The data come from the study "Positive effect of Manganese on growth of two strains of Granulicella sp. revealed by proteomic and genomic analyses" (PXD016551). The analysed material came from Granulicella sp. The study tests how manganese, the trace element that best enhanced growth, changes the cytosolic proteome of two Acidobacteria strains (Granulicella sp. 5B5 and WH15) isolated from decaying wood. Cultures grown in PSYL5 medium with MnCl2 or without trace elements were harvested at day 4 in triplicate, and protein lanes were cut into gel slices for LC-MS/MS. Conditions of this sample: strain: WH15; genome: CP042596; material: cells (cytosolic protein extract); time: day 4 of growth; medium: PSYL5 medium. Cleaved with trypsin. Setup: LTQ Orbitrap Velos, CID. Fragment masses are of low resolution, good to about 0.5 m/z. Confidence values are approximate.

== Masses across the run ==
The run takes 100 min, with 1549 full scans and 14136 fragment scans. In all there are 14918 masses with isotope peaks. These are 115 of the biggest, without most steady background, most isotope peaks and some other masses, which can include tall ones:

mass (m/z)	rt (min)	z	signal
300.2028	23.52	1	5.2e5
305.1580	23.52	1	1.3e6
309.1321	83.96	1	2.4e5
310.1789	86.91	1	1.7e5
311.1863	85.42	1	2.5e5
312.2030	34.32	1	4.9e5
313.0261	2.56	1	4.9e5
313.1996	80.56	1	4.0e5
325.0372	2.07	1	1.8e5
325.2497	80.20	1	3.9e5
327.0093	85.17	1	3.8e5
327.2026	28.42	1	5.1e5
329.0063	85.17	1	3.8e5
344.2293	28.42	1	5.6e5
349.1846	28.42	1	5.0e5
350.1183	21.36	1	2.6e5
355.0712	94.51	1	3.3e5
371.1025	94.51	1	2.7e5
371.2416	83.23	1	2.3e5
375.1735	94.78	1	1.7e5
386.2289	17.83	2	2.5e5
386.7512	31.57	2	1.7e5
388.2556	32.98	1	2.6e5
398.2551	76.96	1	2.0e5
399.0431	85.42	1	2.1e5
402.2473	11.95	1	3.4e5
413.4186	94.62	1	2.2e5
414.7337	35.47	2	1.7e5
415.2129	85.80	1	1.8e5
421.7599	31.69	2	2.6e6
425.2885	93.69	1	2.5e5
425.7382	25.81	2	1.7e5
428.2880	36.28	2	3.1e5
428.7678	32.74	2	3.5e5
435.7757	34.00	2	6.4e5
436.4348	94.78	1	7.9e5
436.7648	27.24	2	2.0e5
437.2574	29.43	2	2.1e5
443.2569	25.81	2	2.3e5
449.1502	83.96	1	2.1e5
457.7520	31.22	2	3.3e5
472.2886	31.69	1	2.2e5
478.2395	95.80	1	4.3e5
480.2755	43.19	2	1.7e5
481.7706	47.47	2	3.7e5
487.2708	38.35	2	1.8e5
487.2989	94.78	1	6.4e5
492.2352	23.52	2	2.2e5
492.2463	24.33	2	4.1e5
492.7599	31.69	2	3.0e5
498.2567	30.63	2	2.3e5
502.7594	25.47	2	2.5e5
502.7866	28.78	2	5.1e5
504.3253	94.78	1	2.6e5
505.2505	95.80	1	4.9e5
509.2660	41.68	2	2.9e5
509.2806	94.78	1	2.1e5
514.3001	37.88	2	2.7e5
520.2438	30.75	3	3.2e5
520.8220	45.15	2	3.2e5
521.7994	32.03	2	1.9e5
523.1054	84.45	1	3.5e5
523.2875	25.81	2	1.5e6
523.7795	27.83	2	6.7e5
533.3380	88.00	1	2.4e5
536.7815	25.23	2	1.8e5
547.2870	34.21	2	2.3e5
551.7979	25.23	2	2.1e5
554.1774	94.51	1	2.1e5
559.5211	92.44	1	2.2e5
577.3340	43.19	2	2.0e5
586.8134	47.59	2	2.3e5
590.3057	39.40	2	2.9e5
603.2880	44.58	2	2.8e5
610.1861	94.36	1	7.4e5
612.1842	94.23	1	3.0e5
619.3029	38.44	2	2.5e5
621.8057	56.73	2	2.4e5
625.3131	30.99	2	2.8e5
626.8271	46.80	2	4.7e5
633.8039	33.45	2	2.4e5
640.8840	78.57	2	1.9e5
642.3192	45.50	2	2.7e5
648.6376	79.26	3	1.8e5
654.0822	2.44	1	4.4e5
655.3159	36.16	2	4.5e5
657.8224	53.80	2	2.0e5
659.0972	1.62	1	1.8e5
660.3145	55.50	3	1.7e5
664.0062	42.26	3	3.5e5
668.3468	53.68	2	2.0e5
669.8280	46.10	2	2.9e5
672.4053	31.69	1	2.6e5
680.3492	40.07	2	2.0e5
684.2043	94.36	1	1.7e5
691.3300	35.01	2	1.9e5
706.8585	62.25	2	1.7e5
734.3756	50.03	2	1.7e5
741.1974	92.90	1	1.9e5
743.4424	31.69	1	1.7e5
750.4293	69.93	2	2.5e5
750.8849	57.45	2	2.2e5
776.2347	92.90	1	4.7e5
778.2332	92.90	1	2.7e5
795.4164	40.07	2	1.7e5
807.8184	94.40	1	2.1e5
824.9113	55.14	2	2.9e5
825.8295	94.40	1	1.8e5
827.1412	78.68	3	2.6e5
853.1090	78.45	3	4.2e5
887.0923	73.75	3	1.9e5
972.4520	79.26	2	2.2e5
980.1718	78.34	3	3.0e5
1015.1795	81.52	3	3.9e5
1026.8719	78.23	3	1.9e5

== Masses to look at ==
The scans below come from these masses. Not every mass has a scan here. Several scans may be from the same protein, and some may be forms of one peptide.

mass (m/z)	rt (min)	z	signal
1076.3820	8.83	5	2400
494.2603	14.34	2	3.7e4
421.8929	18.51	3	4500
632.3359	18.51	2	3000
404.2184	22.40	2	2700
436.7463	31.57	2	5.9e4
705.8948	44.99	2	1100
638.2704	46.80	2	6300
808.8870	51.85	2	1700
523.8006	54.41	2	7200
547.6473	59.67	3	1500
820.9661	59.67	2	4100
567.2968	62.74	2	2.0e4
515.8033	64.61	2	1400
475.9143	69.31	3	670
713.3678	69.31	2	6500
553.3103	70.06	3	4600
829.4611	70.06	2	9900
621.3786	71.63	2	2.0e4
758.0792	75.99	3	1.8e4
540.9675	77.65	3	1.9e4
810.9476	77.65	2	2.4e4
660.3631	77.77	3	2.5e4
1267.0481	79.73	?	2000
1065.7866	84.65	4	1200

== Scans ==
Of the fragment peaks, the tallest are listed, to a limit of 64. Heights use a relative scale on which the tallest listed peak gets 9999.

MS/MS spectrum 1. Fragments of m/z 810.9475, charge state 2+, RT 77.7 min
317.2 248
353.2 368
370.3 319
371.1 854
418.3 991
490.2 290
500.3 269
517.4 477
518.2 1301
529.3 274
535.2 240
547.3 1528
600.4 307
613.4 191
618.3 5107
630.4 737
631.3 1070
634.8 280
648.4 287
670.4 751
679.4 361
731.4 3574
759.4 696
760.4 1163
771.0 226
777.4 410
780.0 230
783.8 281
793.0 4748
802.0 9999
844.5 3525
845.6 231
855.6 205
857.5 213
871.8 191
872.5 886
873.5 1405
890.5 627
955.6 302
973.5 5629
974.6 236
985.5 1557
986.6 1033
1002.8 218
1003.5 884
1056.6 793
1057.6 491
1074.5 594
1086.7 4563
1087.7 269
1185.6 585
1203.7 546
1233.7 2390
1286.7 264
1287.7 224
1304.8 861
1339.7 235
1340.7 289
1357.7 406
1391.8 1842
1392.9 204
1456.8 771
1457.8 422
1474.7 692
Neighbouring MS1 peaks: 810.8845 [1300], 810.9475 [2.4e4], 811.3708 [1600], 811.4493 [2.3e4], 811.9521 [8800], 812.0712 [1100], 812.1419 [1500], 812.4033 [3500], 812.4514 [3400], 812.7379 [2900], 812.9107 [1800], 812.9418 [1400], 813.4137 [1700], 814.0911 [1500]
Labelled peaks: no assignments
Likeliest peptide: unassigned

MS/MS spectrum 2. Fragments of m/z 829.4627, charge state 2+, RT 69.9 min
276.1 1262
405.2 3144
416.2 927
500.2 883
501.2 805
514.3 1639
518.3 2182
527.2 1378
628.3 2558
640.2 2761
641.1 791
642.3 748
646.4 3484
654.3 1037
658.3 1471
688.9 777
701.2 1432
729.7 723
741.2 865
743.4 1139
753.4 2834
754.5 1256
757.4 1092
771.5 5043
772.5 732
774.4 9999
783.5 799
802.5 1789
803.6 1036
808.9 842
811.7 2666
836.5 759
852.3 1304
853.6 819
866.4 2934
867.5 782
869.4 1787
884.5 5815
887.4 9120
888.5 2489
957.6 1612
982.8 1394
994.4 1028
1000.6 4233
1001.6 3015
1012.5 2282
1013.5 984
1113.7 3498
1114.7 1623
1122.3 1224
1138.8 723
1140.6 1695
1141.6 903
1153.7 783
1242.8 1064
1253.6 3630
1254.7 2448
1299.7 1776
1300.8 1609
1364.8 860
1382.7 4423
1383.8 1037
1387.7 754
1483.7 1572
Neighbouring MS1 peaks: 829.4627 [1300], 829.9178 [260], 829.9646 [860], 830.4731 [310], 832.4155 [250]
Labelled peaks: 276.1 y2; 405.2 y3; 518.3 y4; 646.4 y5; 774.4 y6; 887.4 y7; 1000.6 y8; 1113.7 y9; 1242.8 y10; 1299.7 y11; 416.2 b5; 658.3 b7; 771.5 b8; 884.5 b9; 1012.5 b10; 1140.6 b11; 1253.6 b12; 1382.7 b13; 1483.7 b14; 628.3 y5-H2O; 757.4 y6-NH3; 527.2 b6-H2O; 753.4 b8-H2O; 866.4 b9-H2O; 1364.8 b13-H2O; 743.4 a8; 754.5 b8-H2O isotope; 772.5 b8 isotope; 867.5 b9-H2O isotope; 888.5 y7 isotope; 1001.6 y8 isotope; 1013.5 b10 isotope; 1114.7 y9 isotope; 1141.6 b11 isotope; 1254.7 b12 isotope; 1300.8 y11 isotope
Likeliest peptide: TGVTGELLLQQLETR
Probability: 0.99
Close rivals: none found
Source protein: Small ribosomal subunit protein uS4 (rpsD, A0A4Q0SXN0, Granulicella sibirica)

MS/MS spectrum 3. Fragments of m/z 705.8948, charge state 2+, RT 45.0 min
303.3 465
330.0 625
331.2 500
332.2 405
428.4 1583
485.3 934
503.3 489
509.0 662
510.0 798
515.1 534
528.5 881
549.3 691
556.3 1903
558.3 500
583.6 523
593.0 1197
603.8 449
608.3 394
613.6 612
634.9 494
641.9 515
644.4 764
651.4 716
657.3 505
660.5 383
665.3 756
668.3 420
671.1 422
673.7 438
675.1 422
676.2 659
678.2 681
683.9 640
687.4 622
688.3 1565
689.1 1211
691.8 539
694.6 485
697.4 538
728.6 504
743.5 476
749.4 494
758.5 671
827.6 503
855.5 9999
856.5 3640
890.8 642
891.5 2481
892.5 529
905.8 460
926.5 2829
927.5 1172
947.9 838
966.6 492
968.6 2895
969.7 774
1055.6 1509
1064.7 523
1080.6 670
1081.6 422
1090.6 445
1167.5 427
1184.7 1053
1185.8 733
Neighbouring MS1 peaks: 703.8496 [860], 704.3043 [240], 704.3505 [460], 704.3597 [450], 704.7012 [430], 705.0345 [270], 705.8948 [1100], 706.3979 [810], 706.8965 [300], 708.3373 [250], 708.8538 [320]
Labelled peaks: 331.2 y3; 558.3 y5; 758.5 y7; 855.5 y8; 428.4 y8^2; 926.5 y9; 1055.6 y10; 1184.7 y11; 593.0 y11^2; 485.3 b4; 556.3 b5; 1080.6 b10; 528.5 y10^2 or a5; 856.5 y8 isotope; 927.5 y9 isotope; 1081.6 b10 isotope; 1185.8 y11 isotope
Likeliest peptide: LIEEAPSLQVSPK
Probability: 0.98
Close rivals: none found
Source protein: Biotin carboxylase (HDF16_002500, A0A7W7ZDW6, Granulicella aggregans)

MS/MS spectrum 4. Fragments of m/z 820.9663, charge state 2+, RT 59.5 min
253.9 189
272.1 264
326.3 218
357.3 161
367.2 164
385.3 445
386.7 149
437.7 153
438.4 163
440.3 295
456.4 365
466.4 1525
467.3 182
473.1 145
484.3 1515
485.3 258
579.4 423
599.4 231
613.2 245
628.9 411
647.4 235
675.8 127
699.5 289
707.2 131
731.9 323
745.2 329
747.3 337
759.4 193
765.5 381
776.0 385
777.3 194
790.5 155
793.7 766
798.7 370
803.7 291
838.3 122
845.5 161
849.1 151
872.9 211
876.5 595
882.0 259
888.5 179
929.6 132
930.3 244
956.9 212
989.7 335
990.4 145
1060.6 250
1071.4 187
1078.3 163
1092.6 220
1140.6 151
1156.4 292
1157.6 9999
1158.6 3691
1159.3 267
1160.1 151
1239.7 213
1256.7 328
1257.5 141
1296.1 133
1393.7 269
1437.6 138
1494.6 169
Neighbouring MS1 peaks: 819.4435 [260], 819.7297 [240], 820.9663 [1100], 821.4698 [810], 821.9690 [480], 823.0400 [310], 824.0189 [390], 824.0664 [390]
Labelled peaks: 876.5 y8; 989.7 y9; 1060.6 y10; 1157.6 y11; 579.4 y11^2; 1256.7 y12; 628.9 y12^2; 272.1 b3; 385.3 b4; 484.3 b5; 765.5 b8; 1092.6 b11; 1393.7 b14; 1239.7 y12-NH3; 466.4 b5-H2O; 456.4 a5; 467.3 b5-H2O isotope; 485.3 b5 isotope; 1158.6 y11 isotope
Likeliest peptide: GTLLVPAINVNDSVTK
Probability: 0.99
Close rivals: none found
Source protein: Adenosylhomocysteinase (ahcY, A0A7W7ZAU2, Granulicella aggregans)

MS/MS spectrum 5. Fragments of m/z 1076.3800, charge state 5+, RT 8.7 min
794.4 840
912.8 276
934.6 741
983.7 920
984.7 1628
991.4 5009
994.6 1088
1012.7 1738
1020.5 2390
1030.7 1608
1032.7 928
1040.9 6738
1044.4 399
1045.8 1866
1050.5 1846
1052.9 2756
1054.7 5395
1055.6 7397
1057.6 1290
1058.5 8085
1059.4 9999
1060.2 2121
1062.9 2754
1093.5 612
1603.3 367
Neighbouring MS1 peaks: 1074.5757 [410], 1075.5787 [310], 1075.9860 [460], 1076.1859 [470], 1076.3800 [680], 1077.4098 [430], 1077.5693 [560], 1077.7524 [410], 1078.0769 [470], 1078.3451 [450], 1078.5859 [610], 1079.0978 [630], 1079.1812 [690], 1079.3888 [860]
Labelled peaks: no assignments
Likeliest peptide: no peptide assigned

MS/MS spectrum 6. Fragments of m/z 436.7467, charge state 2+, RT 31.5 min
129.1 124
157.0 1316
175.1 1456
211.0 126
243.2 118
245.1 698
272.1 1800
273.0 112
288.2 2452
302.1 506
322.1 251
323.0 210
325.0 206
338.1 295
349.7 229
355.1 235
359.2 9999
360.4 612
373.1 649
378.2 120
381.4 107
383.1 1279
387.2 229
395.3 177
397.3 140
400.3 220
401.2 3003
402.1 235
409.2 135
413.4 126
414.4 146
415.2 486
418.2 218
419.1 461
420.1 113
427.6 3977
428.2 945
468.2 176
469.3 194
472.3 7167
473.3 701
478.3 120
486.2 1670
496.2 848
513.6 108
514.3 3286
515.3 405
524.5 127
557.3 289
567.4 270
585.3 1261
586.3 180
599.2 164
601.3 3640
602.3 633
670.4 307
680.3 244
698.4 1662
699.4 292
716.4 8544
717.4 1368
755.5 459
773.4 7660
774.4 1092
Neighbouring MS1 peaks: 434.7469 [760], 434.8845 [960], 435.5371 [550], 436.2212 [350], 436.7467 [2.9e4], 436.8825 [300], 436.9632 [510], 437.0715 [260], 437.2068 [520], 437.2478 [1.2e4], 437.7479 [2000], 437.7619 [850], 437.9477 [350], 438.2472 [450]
Labelled peaks: 175.1 y1; 288.2 y2; 359.2 y3; 472.3 y4; 601.3 y5; 716.4 y6; 773.4 y7; 387.2 y7^2; 157.0 b2; 272.1 b3; 401.2 b4; 514.3 b5; 585.3 b6; 698.4 b7; 755.5 y7-H2O; 383.1 b4-H2O; 496.2 b5-H2O; 567.4 b6-H2O; 680.3 b7-H2O; 373.1 a4; 486.2 a5; 557.3 a6; 670.4 a7; 427.6 p-H2O^2; 360.4 y3 isotope; 402.1 b4 isotope; 473.3 y4 isotope; 515.3 b5 isotope; 586.3 b6 isotope; 602.3 y5 isotope; 717.4 y6 isotope; 774.4 y7 isotope
Likeliest peptide: VGDEIAIR
Probability: 0.99
Close rivals: none found
Source protein: Small ribosomal subunit protein uS4 (rpsD, A0A4Q0SXN0, Granulicella sibirica)

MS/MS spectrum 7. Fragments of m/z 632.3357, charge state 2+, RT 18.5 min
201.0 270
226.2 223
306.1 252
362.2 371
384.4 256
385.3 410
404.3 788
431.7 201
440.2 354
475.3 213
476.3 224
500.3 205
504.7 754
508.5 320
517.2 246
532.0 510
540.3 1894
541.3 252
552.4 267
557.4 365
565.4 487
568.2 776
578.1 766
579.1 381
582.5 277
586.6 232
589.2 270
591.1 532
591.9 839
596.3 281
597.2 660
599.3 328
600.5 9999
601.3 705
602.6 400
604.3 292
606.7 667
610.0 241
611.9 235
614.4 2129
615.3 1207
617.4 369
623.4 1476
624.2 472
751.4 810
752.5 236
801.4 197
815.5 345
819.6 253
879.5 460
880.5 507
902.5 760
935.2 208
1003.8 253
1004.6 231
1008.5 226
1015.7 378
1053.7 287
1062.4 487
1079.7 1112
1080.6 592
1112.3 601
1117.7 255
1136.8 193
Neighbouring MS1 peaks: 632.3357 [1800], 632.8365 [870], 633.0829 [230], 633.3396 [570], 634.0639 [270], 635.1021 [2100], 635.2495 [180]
Labelled peaks: 362.2 y3; 475.3 y4; 604.3 y5; 751.4 y6; 879.5 y7; 1008.5 y8; 1079.7 y9; 540.3 y9^2; 385.3 b4; 902.5 b8; 1117.7 b10; 623.4 p-H2O^2; 752.5 y6 isotope; 1080.6 y9 isotope
Likeliest peptide: ALAEKM[Oxidation]ELTNK
Probability: 0.99
Close rivals: none found
Source protein: Viral histone-like protein (GRAN_1759, A0A4Q0T8T8, Granulicella sibirica)

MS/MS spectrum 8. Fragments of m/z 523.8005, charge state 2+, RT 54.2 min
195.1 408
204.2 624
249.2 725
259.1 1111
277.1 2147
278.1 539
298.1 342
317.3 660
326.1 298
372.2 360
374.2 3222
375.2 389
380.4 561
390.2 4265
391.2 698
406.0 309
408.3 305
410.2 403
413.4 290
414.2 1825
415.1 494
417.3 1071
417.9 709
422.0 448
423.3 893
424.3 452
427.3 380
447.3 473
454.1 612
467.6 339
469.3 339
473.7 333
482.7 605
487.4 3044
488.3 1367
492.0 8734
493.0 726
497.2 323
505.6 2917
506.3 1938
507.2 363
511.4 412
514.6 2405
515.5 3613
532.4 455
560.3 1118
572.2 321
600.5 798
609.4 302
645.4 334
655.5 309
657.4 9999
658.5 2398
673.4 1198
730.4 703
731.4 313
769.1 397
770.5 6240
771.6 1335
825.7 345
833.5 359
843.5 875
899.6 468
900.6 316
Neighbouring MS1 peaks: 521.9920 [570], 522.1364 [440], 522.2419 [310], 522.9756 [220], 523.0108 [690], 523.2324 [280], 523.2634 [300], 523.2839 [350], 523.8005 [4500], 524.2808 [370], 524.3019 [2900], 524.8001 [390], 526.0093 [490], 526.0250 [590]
Labelled peaks: 204.2 y2; 317.3 y3; 374.2 y4; 487.4 y5; 600.5 y6; 657.4 y7; 770.5 y8; 899.6 y9; 277.1 b2; 390.2 b3; 447.3 b4; 560.3 b5; 673.4 b6; 730.4 b7; 843.5 b8; 469.3 y5-H2O; 259.1 b2-H2O; 372.2 b3-H2O; 249.2 a2; 514.6 p-H2O^2; 375.2 y4 isotope; 391.2 b3 isotope; 658.5 y7 isotope; 731.4 b7 isotope; 771.6 y8 isotope
Likeliest peptide: M[Oxidation]EIGLIGLGK
Probability: 0.99
Close rivals: none found
Source protein: 6-phosphogluconate dehydrogenase (HDF16_003972, A0A7W7ZGL0, Granulicella aggregans)

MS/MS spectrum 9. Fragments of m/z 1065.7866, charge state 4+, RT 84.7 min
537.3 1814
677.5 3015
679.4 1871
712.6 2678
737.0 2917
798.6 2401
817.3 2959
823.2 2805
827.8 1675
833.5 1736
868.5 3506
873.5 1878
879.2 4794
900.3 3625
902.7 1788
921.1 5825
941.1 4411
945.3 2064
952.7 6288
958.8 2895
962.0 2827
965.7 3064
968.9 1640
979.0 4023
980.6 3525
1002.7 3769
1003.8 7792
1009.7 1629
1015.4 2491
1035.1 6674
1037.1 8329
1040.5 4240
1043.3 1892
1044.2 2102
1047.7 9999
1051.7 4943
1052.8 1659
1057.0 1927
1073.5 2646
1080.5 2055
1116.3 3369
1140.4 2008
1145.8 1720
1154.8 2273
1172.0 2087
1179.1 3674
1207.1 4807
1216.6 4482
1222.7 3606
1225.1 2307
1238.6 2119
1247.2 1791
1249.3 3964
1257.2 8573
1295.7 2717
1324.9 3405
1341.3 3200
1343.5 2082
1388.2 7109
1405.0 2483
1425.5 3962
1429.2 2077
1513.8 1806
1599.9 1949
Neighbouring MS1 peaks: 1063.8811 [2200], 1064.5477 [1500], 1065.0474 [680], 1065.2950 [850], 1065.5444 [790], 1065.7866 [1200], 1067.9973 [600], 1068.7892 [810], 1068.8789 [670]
Labelled peaks: no assignments
Likeliest peptide: no reliable match

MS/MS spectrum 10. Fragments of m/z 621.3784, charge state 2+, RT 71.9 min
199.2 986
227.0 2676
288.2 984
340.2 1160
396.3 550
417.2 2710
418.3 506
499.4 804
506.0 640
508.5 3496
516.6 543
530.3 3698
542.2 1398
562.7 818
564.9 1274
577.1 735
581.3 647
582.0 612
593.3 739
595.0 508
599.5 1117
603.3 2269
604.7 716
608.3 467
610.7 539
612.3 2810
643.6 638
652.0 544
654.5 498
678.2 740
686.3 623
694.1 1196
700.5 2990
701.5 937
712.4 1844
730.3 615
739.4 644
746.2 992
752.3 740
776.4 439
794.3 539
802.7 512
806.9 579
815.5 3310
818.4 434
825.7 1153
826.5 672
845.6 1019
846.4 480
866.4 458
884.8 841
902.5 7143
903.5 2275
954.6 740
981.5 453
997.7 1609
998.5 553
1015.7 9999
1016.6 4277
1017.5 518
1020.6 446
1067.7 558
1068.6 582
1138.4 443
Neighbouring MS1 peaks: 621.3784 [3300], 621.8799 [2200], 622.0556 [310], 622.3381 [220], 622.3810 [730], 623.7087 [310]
Labelled peaks: 288.2 y2; 417.2 y3; 530.3 y4; 700.5 y6; 815.5 y7; 902.5 y8; 1015.7 y9; 508.5 y9^2; 564.9 y10^2; 340.2 b3; 542.2 b5; 712.4 b7; 954.6 b9; 1067.7 b10; 499.4 y9-H2O^2; 581.3 b6-H2O; 199.2 a2; 612.3 p-H2O^2; 418.3 y3 isotope; 701.5 y6 isotope; 903.5 y8 isotope; 1016.6 y9 isotope
Likeliest peptide: ILLSDGLIELR
Probability: 0.99
Close rivals: none found
Source protein: Pyruvate kinase (HDF16_001361, A0A7W7ZB58, Granulicella aggregans)

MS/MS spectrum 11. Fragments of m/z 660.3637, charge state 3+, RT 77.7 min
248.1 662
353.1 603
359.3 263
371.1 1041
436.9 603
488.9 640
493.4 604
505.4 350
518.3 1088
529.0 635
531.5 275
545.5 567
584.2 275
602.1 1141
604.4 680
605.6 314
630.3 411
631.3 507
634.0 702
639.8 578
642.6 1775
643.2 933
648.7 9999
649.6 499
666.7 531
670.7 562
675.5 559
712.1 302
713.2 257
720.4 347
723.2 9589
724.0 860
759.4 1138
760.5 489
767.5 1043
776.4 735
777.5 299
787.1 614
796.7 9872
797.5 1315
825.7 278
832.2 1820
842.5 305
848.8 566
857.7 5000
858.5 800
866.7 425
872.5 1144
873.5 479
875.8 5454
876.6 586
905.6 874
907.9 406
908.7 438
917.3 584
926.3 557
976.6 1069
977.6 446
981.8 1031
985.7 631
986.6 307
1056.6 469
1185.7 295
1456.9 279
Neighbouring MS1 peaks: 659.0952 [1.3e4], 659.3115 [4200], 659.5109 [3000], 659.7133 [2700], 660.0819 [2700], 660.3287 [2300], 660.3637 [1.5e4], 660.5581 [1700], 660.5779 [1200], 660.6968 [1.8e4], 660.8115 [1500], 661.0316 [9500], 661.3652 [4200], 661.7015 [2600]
Labelled peaks: no assignments
Likeliest peptide: no peptide assigned

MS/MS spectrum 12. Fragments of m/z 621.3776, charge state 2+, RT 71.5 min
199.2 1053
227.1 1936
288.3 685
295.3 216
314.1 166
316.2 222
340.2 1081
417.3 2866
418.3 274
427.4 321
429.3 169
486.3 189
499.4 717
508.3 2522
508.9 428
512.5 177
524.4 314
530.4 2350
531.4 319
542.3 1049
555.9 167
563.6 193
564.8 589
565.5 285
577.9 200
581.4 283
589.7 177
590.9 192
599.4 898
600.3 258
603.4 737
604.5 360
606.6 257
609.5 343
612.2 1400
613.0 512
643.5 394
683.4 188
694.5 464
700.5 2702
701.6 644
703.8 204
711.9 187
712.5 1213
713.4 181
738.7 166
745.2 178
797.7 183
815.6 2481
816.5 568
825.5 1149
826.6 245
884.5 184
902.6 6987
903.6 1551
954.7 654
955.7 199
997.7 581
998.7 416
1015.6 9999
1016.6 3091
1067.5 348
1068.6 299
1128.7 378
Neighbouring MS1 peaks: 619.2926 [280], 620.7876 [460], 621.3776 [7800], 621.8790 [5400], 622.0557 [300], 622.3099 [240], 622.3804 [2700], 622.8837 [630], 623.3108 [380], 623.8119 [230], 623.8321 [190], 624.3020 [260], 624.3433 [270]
The same precursor as scan 10 and at about the same time. The peaks in common include that scan's y3, y4, y6, y7, y8, y9, y9^2 and y10^2.
Labelled peaks: 288.3 y2; 417.3 y3; 530.4 y4; 643.5 y5; 700.5 y6; 815.6 y7; 902.6 y8; 1015.6 y9; 508.3 y9^2; 1128.7 y10; 564.8 y10^2; 227.1 b2; 340.2 b3; 427.4 b4; 542.3 b5; 599.4 b6; 712.5 b7; 825.5 b8; 954.7 b9; 884.5 y8-H2O; 997.7 y9-H2O; 499.4 y9-H2O^2; 524.4 b5-H2O; 581.4 b6-H2O; 694.5 b7-H2O; 199.2 a2; 612.2 p-H2O^2; 418.3 y3 isotope; 531.4 y4 isotope; 600.3 b6 isotope; 701.6 y6 isotope; 713.4 b7 isotope; 816.5 y7 isotope; 826.6 b8 isotope; 903.6 y8 isotope; 955.7 b9 isotope; 1016.6 y9 isotope
Likeliest peptide: ILLSDGLIELR
Probability: 0.99
Close rivals: none found
Source protein: Pyruvate kinase (HDF16_001361, A0A7W7ZB58, Granulicella aggregans)

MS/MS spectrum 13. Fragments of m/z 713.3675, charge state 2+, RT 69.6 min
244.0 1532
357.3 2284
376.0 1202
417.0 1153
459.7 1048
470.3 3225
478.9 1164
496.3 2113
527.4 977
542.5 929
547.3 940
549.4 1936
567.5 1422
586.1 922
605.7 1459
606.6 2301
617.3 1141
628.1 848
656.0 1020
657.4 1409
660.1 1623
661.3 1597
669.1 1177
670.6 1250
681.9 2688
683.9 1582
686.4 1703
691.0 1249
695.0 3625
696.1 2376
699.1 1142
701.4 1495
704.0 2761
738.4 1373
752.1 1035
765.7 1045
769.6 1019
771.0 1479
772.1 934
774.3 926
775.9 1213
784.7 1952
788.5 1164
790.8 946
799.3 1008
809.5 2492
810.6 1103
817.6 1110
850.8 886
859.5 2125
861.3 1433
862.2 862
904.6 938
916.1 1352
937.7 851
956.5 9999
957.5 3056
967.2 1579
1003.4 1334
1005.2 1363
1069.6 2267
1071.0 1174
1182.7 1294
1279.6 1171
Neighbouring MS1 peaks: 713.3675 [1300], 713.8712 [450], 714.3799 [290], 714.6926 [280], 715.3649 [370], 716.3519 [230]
Labelled peaks: 496.3 y4; 738.4 y6; 809.5 y7; 956.5 y8; 478.9 y8^2; 1069.6 y9; 1182.7 y10; 656.0 y11^2; 244.0 b2; 357.3 b3; 470.3 b4; 617.3 b5; 817.6 b7; 1279.6 b11; 810.6 y7 isotope; 957.5 y8 isotope
Likeliest peptide: DQLIFAEIDYAK
Probability: 0.99
Close rivals: none found
Source protein: Large ribosomal subunit protein uL5 (rplE, A0A4Q0SYQ8, Granulicella sibirica)

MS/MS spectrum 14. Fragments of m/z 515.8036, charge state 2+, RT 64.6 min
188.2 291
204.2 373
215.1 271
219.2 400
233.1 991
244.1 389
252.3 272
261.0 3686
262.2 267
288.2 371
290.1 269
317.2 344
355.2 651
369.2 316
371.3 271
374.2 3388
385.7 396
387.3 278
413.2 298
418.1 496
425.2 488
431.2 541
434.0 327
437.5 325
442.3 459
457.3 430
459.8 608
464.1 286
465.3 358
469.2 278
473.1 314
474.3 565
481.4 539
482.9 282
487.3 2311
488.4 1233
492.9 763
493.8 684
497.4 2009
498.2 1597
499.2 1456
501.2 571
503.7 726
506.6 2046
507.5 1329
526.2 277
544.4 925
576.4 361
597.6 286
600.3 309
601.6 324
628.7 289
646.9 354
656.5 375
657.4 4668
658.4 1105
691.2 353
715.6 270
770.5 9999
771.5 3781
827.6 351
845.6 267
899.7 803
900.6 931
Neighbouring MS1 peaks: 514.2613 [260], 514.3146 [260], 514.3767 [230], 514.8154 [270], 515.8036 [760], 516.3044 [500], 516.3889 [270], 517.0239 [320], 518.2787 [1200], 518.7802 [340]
Compared with scan 8, the neutral mass is about 15.99 Da lighter. Shared peaks include scan 8's y2, y3, y5, y7, y8 and y9. Moved by the same mass: that scan's b2 to 261.0, b4 to 431.2, b5 to 544.4, b8 to 827.6.
Labelled peaks: 204.2 y2; 317.2 y3; 487.3 y5; 657.4 y7; 770.5 y8; 899.7 y9; 261.0 b2; 431.2 b4; 544.4 b5; 827.6 b8; 413.2 b4-H2O; 233.1 a2; 374.2 b3 or y4; 506.6 p-H2O^2; 658.4 y7 isotope; 771.5 y8 isotope
Likeliest peptide: MEIGLIGLGK
Probability: 0.99
Close rivals: none found
Source protein: 6-phosphogluconate dehydrogenase (HDF16_003972, A0A7W7ZGL0, Granulicella aggregans)

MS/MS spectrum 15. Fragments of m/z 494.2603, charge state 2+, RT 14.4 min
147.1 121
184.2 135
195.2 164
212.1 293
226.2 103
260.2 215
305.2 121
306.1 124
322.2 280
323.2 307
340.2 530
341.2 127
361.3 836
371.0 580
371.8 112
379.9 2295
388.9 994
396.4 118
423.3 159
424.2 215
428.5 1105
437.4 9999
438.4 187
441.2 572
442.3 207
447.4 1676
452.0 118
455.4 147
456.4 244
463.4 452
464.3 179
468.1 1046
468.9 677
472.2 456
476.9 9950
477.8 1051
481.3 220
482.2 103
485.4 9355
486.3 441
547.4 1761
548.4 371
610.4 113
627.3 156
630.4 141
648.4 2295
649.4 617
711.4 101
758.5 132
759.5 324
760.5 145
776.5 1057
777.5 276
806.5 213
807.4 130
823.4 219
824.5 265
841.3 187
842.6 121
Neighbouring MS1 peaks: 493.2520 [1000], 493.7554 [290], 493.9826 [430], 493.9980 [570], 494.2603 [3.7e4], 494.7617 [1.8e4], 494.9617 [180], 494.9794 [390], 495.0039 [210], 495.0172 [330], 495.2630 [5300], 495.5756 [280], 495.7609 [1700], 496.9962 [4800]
Labelled peaks: 260.2 y2; 361.3 y3; 547.4 y5; 648.4 y6; 776.5 y7; 388.9 y7^2; 437.4 y8^2; 212.1 b2; 340.2 b3; 441.2 b4; 472.2 y4-H2O; 759.5 y7-NH3; 379.9 y7-H2O^2; 428.5 y8-H2O^2; 322.2 b3-H2O; 323.2 b3-NH3; 424.2 b4-NH3; 481.3 b5-NH3; 823.4 b8-H2O; 824.5 b8-NH3; 485.4 p-H2O^2; 442.3 b4 isotope; 548.4 y5 isotope; 649.4 y6 isotope; 760.5 y7-NH3 isotope; 777.5 y7 isotope
Likeliest peptide: NPQTGETIK
Probability: 0.99
Close rivals: none found
Source protein: Viral histone-like protein (GRAN_1759, A0A4Q0T8T8, Granulicella sibirica)

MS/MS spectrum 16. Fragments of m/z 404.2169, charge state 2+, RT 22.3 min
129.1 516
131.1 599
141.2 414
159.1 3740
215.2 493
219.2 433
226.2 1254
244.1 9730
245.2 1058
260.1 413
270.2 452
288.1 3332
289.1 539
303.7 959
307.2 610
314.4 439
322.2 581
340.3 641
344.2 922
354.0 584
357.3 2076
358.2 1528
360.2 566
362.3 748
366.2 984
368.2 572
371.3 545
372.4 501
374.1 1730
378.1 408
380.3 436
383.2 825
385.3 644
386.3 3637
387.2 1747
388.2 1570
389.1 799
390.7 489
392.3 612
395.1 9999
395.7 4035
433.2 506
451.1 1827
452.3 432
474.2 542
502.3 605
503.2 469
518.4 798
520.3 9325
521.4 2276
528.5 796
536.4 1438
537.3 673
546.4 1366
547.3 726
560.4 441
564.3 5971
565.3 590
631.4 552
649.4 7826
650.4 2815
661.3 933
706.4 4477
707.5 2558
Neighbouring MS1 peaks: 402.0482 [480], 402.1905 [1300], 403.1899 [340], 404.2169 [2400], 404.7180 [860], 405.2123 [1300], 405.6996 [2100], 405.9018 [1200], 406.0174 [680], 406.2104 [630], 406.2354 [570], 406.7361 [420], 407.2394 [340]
Labelled peaks: 244.1 y2; 357.3 y3; 520.3 y4; 649.4 y5; 706.4 y6; 159.1 b2; 288.1 b3; 451.1 b4; 564.3 b5; 661.3 b6; 129.1 y1-H2O; 226.2 y2-H2O; 340.3 y3-NH3; 502.3 y4-H2O; 631.4 y5-H2O; 141.2 b2-H2O; 433.2 b4-H2O; 131.1 a2; 260.1 a3; 395.1 p-H2O^2; 452.3 b4 isotope; 521.4 y4 isotope; 565.3 b5 isotope; 650.4 y5 isotope; 707.5 y6 isotope
Likeliest peptide: TGEYIPK
Probability: 0.99
Close rivals: none found
Source protein: Isocitrate dehydrogenase (NAD+) (HDF16_000881, A0A7W7ZAI8, Granulicella aggregans)

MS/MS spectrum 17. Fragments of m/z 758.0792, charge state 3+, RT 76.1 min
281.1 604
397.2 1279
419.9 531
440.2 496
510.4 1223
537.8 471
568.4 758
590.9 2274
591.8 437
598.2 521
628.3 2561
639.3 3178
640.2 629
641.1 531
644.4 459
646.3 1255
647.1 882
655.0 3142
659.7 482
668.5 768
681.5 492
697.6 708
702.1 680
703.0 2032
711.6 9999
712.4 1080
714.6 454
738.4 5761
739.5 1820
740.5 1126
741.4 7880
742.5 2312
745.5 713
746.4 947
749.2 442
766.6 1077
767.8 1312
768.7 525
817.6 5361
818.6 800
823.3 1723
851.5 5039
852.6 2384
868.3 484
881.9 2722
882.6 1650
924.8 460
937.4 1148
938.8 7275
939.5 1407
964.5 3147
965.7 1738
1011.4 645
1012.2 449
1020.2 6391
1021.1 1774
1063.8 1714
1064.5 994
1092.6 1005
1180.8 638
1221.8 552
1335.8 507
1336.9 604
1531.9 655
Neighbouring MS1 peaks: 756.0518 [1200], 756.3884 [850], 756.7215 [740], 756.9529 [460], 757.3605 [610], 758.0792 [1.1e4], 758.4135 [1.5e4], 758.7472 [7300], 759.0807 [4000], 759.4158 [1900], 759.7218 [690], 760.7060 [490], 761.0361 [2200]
Labelled peaks: 397.2 y3; 510.4 y4; 639.3 y5; 738.4 y6; 851.5 y7; 964.5 y8; 1092.6 y9; 1221.8 y10; 1335.8 y11; 668.5 y11^2; 1531.9 y13; 766.6 y13^2; 823.3 y14^2; 628.3 b5; 741.4 b6; 419.9 b7^2; 937.4 b8; 1180.8 b10; 590.9 b10^2; 655.0 b11^2; 711.6 b12^2; 767.8 b13^2; 817.6 b14^2; 881.9 b15^2; 938.8 b16^2; 1020.2 b17^2; 1063.8 b18^2; 537.8 y9-H2O^2; 646.3 b11-NH3^2 or b11-H2O^2; 640.2 y5 isotope; 739.5 y6 isotope; 742.5 b6 isotope; 852.6 y7 isotope; 965.7 y8 isotope
Likeliest peptide: RED[Methyl]VNLPVNEQLIVELYSK
Probability: 0.35
Close rivals: RE[Methyl]DVNLPVNEQLIVELYSK, 0.35; R[Methyl]EDVNLPVNEQLIVELYSK, 0.15
Source protein: Small ribosomal subunit protein uS4 (rpsD, A0A4Q0SXN0, Granulicella sibirica)

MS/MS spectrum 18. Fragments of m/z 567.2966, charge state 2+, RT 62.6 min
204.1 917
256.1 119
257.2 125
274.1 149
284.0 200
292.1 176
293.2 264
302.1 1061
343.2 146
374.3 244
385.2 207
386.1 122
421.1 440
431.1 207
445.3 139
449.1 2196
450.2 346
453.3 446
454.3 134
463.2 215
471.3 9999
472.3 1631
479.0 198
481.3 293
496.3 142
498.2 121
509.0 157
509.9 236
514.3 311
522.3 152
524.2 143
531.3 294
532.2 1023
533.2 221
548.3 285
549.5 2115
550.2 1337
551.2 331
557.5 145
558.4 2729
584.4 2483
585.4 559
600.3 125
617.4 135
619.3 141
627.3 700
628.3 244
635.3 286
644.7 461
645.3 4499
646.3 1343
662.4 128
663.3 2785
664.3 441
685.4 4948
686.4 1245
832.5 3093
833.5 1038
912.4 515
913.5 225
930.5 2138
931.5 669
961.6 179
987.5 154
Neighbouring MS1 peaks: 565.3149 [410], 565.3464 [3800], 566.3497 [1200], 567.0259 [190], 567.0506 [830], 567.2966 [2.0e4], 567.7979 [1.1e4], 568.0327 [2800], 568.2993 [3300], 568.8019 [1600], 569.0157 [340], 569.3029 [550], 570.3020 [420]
Labelled peaks: 204.1 y2; 374.3 y4; 471.3 y5; 584.4 y6; 685.4 y7; 832.5 y8; 481.3 y9^2; 509.9 y10^2; 302.1 b3; 449.1 b4; 550.2 b5; 663.3 b6; 930.5 b9; 453.3 y5-H2O; 284.0 b3-H2O; 431.1 b4-H2O; 532.2 b5-H2O; 645.3 b6-H2O; 912.4 b9-H2O; 421.1 a4; 635.3 a6; 558.4 p-H2O^2; 450.2 b4 isotope; 472.3 y5 isotope; 551.2 b5 isotope; 585.4 y6 isotope; 664.3 b6 isotope; 686.4 y7 isotope; 833.5 y8 isotope; 931.5 b9 isotope
Likeliest peptide: N[Deamidated]GEFTIPGIGK
Probability: 0.65
Close rivals: N[Deamidated]GEFTIPGLGK, 0.30
Source protein: Viral histone-like protein (GRAN_1759, A0A4Q0T8T8, Granulicella sibirica)

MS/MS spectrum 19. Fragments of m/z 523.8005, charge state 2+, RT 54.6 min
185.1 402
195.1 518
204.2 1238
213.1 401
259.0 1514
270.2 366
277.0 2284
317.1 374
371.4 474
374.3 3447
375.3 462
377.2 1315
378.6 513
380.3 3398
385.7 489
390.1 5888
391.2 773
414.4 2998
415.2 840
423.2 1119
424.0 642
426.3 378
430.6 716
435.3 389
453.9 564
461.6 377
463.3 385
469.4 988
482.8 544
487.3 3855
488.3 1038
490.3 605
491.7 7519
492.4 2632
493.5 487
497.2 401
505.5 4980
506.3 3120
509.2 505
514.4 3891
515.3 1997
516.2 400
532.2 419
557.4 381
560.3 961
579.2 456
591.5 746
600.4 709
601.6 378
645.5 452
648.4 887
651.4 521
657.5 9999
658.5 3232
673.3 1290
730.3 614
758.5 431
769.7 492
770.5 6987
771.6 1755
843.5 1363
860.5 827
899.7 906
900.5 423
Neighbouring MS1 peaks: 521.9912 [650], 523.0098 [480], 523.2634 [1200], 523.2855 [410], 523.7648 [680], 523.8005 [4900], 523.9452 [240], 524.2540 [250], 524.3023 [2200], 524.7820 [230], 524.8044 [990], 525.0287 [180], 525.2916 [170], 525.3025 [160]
Same precursor as scan 8 and at about the same time. Recurring here: scan 8's y2, y3, y4, y5, y6, y7, y8 and y9.
Labelled peaks: 204.2 y2; 317.1 y3; 374.3 y4; 487.3 y5; 600.4 y6; 657.5 y7; 770.5 y8; 899.7 y9; 277.0 b2; 390.1 b3; 560.3 b5; 673.3 b6; 843.5 b8; 900.5 b9; 259.0 b2-H2O; 514.4 p-H2O^2; 375.3 y4 isotope; 391.2 b3 isotope; 488.3 y5 isotope; 658.5 y7 isotope; 771.6 y8 isotope
Likeliest peptide: M[Oxidation]EIGLIGLGK
Probability: 0.99
Close rivals: none found
Source protein: 6-phosphogluconate dehydrogenase (HDF16_003972, A0A7W7ZGL0, Granulicella aggregans)

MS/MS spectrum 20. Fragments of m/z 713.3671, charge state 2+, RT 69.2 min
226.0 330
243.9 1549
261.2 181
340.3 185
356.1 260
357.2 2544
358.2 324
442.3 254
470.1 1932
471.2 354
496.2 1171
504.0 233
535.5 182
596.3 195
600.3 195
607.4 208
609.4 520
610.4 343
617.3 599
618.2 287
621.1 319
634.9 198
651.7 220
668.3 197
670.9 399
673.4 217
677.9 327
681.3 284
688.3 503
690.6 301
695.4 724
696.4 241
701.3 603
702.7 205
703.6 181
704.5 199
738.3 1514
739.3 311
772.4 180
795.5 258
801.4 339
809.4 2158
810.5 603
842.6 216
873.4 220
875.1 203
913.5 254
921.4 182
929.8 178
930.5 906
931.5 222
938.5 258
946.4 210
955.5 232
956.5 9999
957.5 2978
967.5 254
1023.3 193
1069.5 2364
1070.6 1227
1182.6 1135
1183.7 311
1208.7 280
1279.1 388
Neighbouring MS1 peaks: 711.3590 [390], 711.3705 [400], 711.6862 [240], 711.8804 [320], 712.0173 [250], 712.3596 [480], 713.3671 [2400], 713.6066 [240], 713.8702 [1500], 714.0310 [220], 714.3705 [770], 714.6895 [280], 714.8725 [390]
The same precursor as scan 13 and at about the same time. The peaks in common include scan 13's b4, b5, y4, y6, y7, y8, y9 and y10.
Labelled peaks: 496.2 y4; 609.4 y5; 738.3 y6; 809.4 y7; 956.5 y8; 1069.5 y9; 1182.6 y10; 243.9 b2; 357.2 b3; 470.1 b4; 617.3 b5; 688.3 b6; 930.5 b8; 938.5 y8-H2O; 226.0 b2-H2O; 600.3 b5-NH3; 913.5 b8-NH3; 442.3 a4; 358.2 b3 isotope; 471.2 b4 isotope; 618.2 b5 isotope; 739.3 y6 isotope; 810.5 y7 isotope; 931.5 b8 isotope; 957.5 y8 isotope; 1070.6 y9 isotope; 1183.7 y10 isotope
Likeliest peptide: DQLIFAEIDYAK
Probability: 0.99
Close rivals: none found
Source protein: Large ribosomal subunit protein uL5 (rplE, A0A4Q0SYQ8, Granulicella sibirica)

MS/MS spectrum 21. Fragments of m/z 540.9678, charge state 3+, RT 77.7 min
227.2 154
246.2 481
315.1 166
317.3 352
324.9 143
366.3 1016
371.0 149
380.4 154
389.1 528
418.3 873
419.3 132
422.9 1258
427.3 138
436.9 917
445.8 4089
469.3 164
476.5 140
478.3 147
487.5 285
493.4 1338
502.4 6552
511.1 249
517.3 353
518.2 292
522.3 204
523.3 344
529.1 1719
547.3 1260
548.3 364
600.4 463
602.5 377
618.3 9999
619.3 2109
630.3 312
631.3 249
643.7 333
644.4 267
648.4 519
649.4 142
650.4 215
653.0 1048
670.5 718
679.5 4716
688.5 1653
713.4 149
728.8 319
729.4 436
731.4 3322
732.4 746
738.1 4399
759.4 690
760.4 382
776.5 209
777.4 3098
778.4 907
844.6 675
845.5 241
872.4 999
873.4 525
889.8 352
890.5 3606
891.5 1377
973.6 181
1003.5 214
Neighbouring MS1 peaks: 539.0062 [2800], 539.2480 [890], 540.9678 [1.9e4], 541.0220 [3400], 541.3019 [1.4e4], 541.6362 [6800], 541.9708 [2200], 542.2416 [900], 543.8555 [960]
Labelled peaks: no assignments
Likeliest peptide: no confident match

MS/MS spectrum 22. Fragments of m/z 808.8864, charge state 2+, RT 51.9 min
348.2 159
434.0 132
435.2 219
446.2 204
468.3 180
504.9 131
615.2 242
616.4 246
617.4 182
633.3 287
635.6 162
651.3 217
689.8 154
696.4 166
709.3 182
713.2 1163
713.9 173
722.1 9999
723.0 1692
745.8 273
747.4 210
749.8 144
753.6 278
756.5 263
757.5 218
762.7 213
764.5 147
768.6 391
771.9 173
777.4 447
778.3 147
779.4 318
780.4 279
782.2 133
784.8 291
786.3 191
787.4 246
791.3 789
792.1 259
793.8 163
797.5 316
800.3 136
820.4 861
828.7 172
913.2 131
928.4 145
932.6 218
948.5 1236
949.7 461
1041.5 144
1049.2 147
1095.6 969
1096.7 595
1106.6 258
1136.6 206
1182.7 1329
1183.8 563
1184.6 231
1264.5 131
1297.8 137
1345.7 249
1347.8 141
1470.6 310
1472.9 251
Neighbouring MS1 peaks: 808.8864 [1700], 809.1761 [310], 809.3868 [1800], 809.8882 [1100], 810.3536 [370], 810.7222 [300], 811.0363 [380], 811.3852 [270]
Labelled peaks: 446.2 y4; 616.4 y6; 820.4 y8; 948.5 y9; 1095.6 y10; 1182.7 y11; 1345.7 y12; 722.1 y13^2; 435.2 b4; 797.5 b7; 1470.6 b14; 713.2 y13-H2O^2; 756.5 y14-H2O^2; 651.3 b6-H2O; 779.4 b7-H2O; 949.7 y9 isotope; 1096.7 y10 isotope; 1183.8 y11 isotope
Likeliest peptide: SSPYSFQGM[Oxidation]GLEGLK
Probability: 0.99
Close rivals: none found
Source protein: 2-keto-3-deoxy-D-arabino-heptulosonate-7-phosphate synthase I beta (GRAN_1619, A0A4Q0T8E5, Granulicella sibirica)

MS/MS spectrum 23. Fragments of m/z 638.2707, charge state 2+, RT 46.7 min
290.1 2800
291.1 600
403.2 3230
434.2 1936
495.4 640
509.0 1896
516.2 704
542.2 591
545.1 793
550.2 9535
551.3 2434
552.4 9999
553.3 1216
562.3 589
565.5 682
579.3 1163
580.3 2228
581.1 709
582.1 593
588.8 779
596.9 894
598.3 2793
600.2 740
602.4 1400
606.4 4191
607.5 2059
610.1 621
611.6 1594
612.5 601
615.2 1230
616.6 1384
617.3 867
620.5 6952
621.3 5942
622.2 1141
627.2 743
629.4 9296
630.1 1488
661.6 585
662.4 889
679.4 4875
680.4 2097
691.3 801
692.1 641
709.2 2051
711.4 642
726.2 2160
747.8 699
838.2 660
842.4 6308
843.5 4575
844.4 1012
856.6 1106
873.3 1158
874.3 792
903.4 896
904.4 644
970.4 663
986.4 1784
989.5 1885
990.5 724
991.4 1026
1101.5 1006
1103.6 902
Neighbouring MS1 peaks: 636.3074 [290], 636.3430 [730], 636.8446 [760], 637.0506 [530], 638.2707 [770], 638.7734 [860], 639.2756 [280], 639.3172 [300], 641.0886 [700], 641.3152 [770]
Labelled peaks: 290.1 y2; 403.2 y3; 550.2 y4; 679.4 y5; 842.4 y6; 989.5 y7; 495.4 y7^2; 1103.6 y8; 552.4 y8^2; 434.2 b4; 726.2 b6; 873.3 b7; 986.4 b8; 1101.5 b9; 662.4 y5-NH3; 580.3 b5-NH3; 709.2 b6-NH3; 629.4 p-H2O^2; 551.3 y4 isotope; 581.1 b5-NH3 isotope; 680.4 y5 isotope; 874.3 b7 isotope; 990.5 y7 isotope
Likeliest peptide: GDNM[Oxidation]YEFLDR
Probability: 0.99
Close rivals: none found
Source protein: Large ribosomal subunit protein uL5 (rplE, A0A4Q0SYQ8, Granulicella sibirica)

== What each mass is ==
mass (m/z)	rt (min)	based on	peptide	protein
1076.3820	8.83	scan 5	not assigned	-
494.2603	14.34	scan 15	NPQTGETIK	Viral histone-like protein (A0A4Q0T8T8)
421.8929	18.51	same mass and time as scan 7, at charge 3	ALAEKM[Oxidation]ELTNK	Viral histone-like protein (A0A4Q0T8T8)
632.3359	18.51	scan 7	ALAEKM[Oxidation]ELTNK	Viral histone-like protein (A0A4Q0T8T8)
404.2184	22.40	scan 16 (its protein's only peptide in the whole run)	TGEYIPK	Isocitrate dehydrogenase (NAD+) (A0A7W7ZAI8) (rests on one peptide)
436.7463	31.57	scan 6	VGDEIAIR	rpsD
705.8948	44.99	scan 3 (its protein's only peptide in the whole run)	LIEEAPSLQVSPK	Biotin carboxylase (A0A7W7ZDW6) (rests on one peptide)
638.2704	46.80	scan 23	GDNM[Oxidation]YEFLDR	rplE
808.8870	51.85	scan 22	SSPYSFQGM[Oxidation]GLEGLK	2-keto-3-deoxy-D-arabino-heptulosonate-7-phosphate synthase I beta (A0A4Q0T8E5)
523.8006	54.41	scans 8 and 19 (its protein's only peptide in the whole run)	M[Oxidation]EIGLIGLGK	6-phosphogluconate dehydrogenase (A0A7W7ZGL0) (rests on one peptide)
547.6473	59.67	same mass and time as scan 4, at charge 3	GTLLVPAINVNDSVTK	ahcY
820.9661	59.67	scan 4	GTLLVPAINVNDSVTK	ahcY
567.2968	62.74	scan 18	N[Deamidated]GEFTIPGIGK (I or L uncertain)	Viral histone-like protein (A0A4Q0T8T8)
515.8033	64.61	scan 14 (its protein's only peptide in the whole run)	MEIGLIGLGK	6-phosphogluconate dehydrogenase (A0A7W7ZGL0) (rests on one peptide)
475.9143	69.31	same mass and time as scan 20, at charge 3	DQLIFAEIDYAK	rplE
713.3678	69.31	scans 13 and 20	DQLIFAEIDYAK	rplE
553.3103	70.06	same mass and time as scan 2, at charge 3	TGVTGELLLQQLETR	rpsD
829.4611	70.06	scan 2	TGVTGELLLQQLETR	rpsD
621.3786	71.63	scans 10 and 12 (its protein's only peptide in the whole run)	ILLSDGLIELR	Pyruvate kinase (A0A7W7ZB58) (rests on one peptide)
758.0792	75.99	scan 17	RED[Methyl]VNLPVNEQLIVELYSK (site uncertain)	rpsD
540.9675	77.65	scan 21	not assigned	-
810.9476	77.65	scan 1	not assigned	-
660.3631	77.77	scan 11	not assigned	-
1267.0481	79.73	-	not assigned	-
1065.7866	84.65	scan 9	not assigned	-

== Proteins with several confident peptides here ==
- Scans 2, 6 and 17: 3 peptides of Small ribosomal subunit protein uS4 (rpsD, A0A4Q0SXN0, Granulicella sibirica). These scans cover residues 87-101, 143-150 and 192-210 of its 210 residues.
- Scans 7, 15 and 18: 3 peptides of Viral histone-like protein (GRAN_1759, A0A4Q0T8T8, Granulicella sibirica). These scans cover residues 13-23, 43-53 and 66-74 of its 98 residues.
- Scans 13, 20 and 23: 2 peptides of Large ribosomal subunit protein uL5 (rplE, A0A4Q0SYQ8, Granulicella sibirica). These scans cover residues 94-103 and 135-146 of its 182 residues.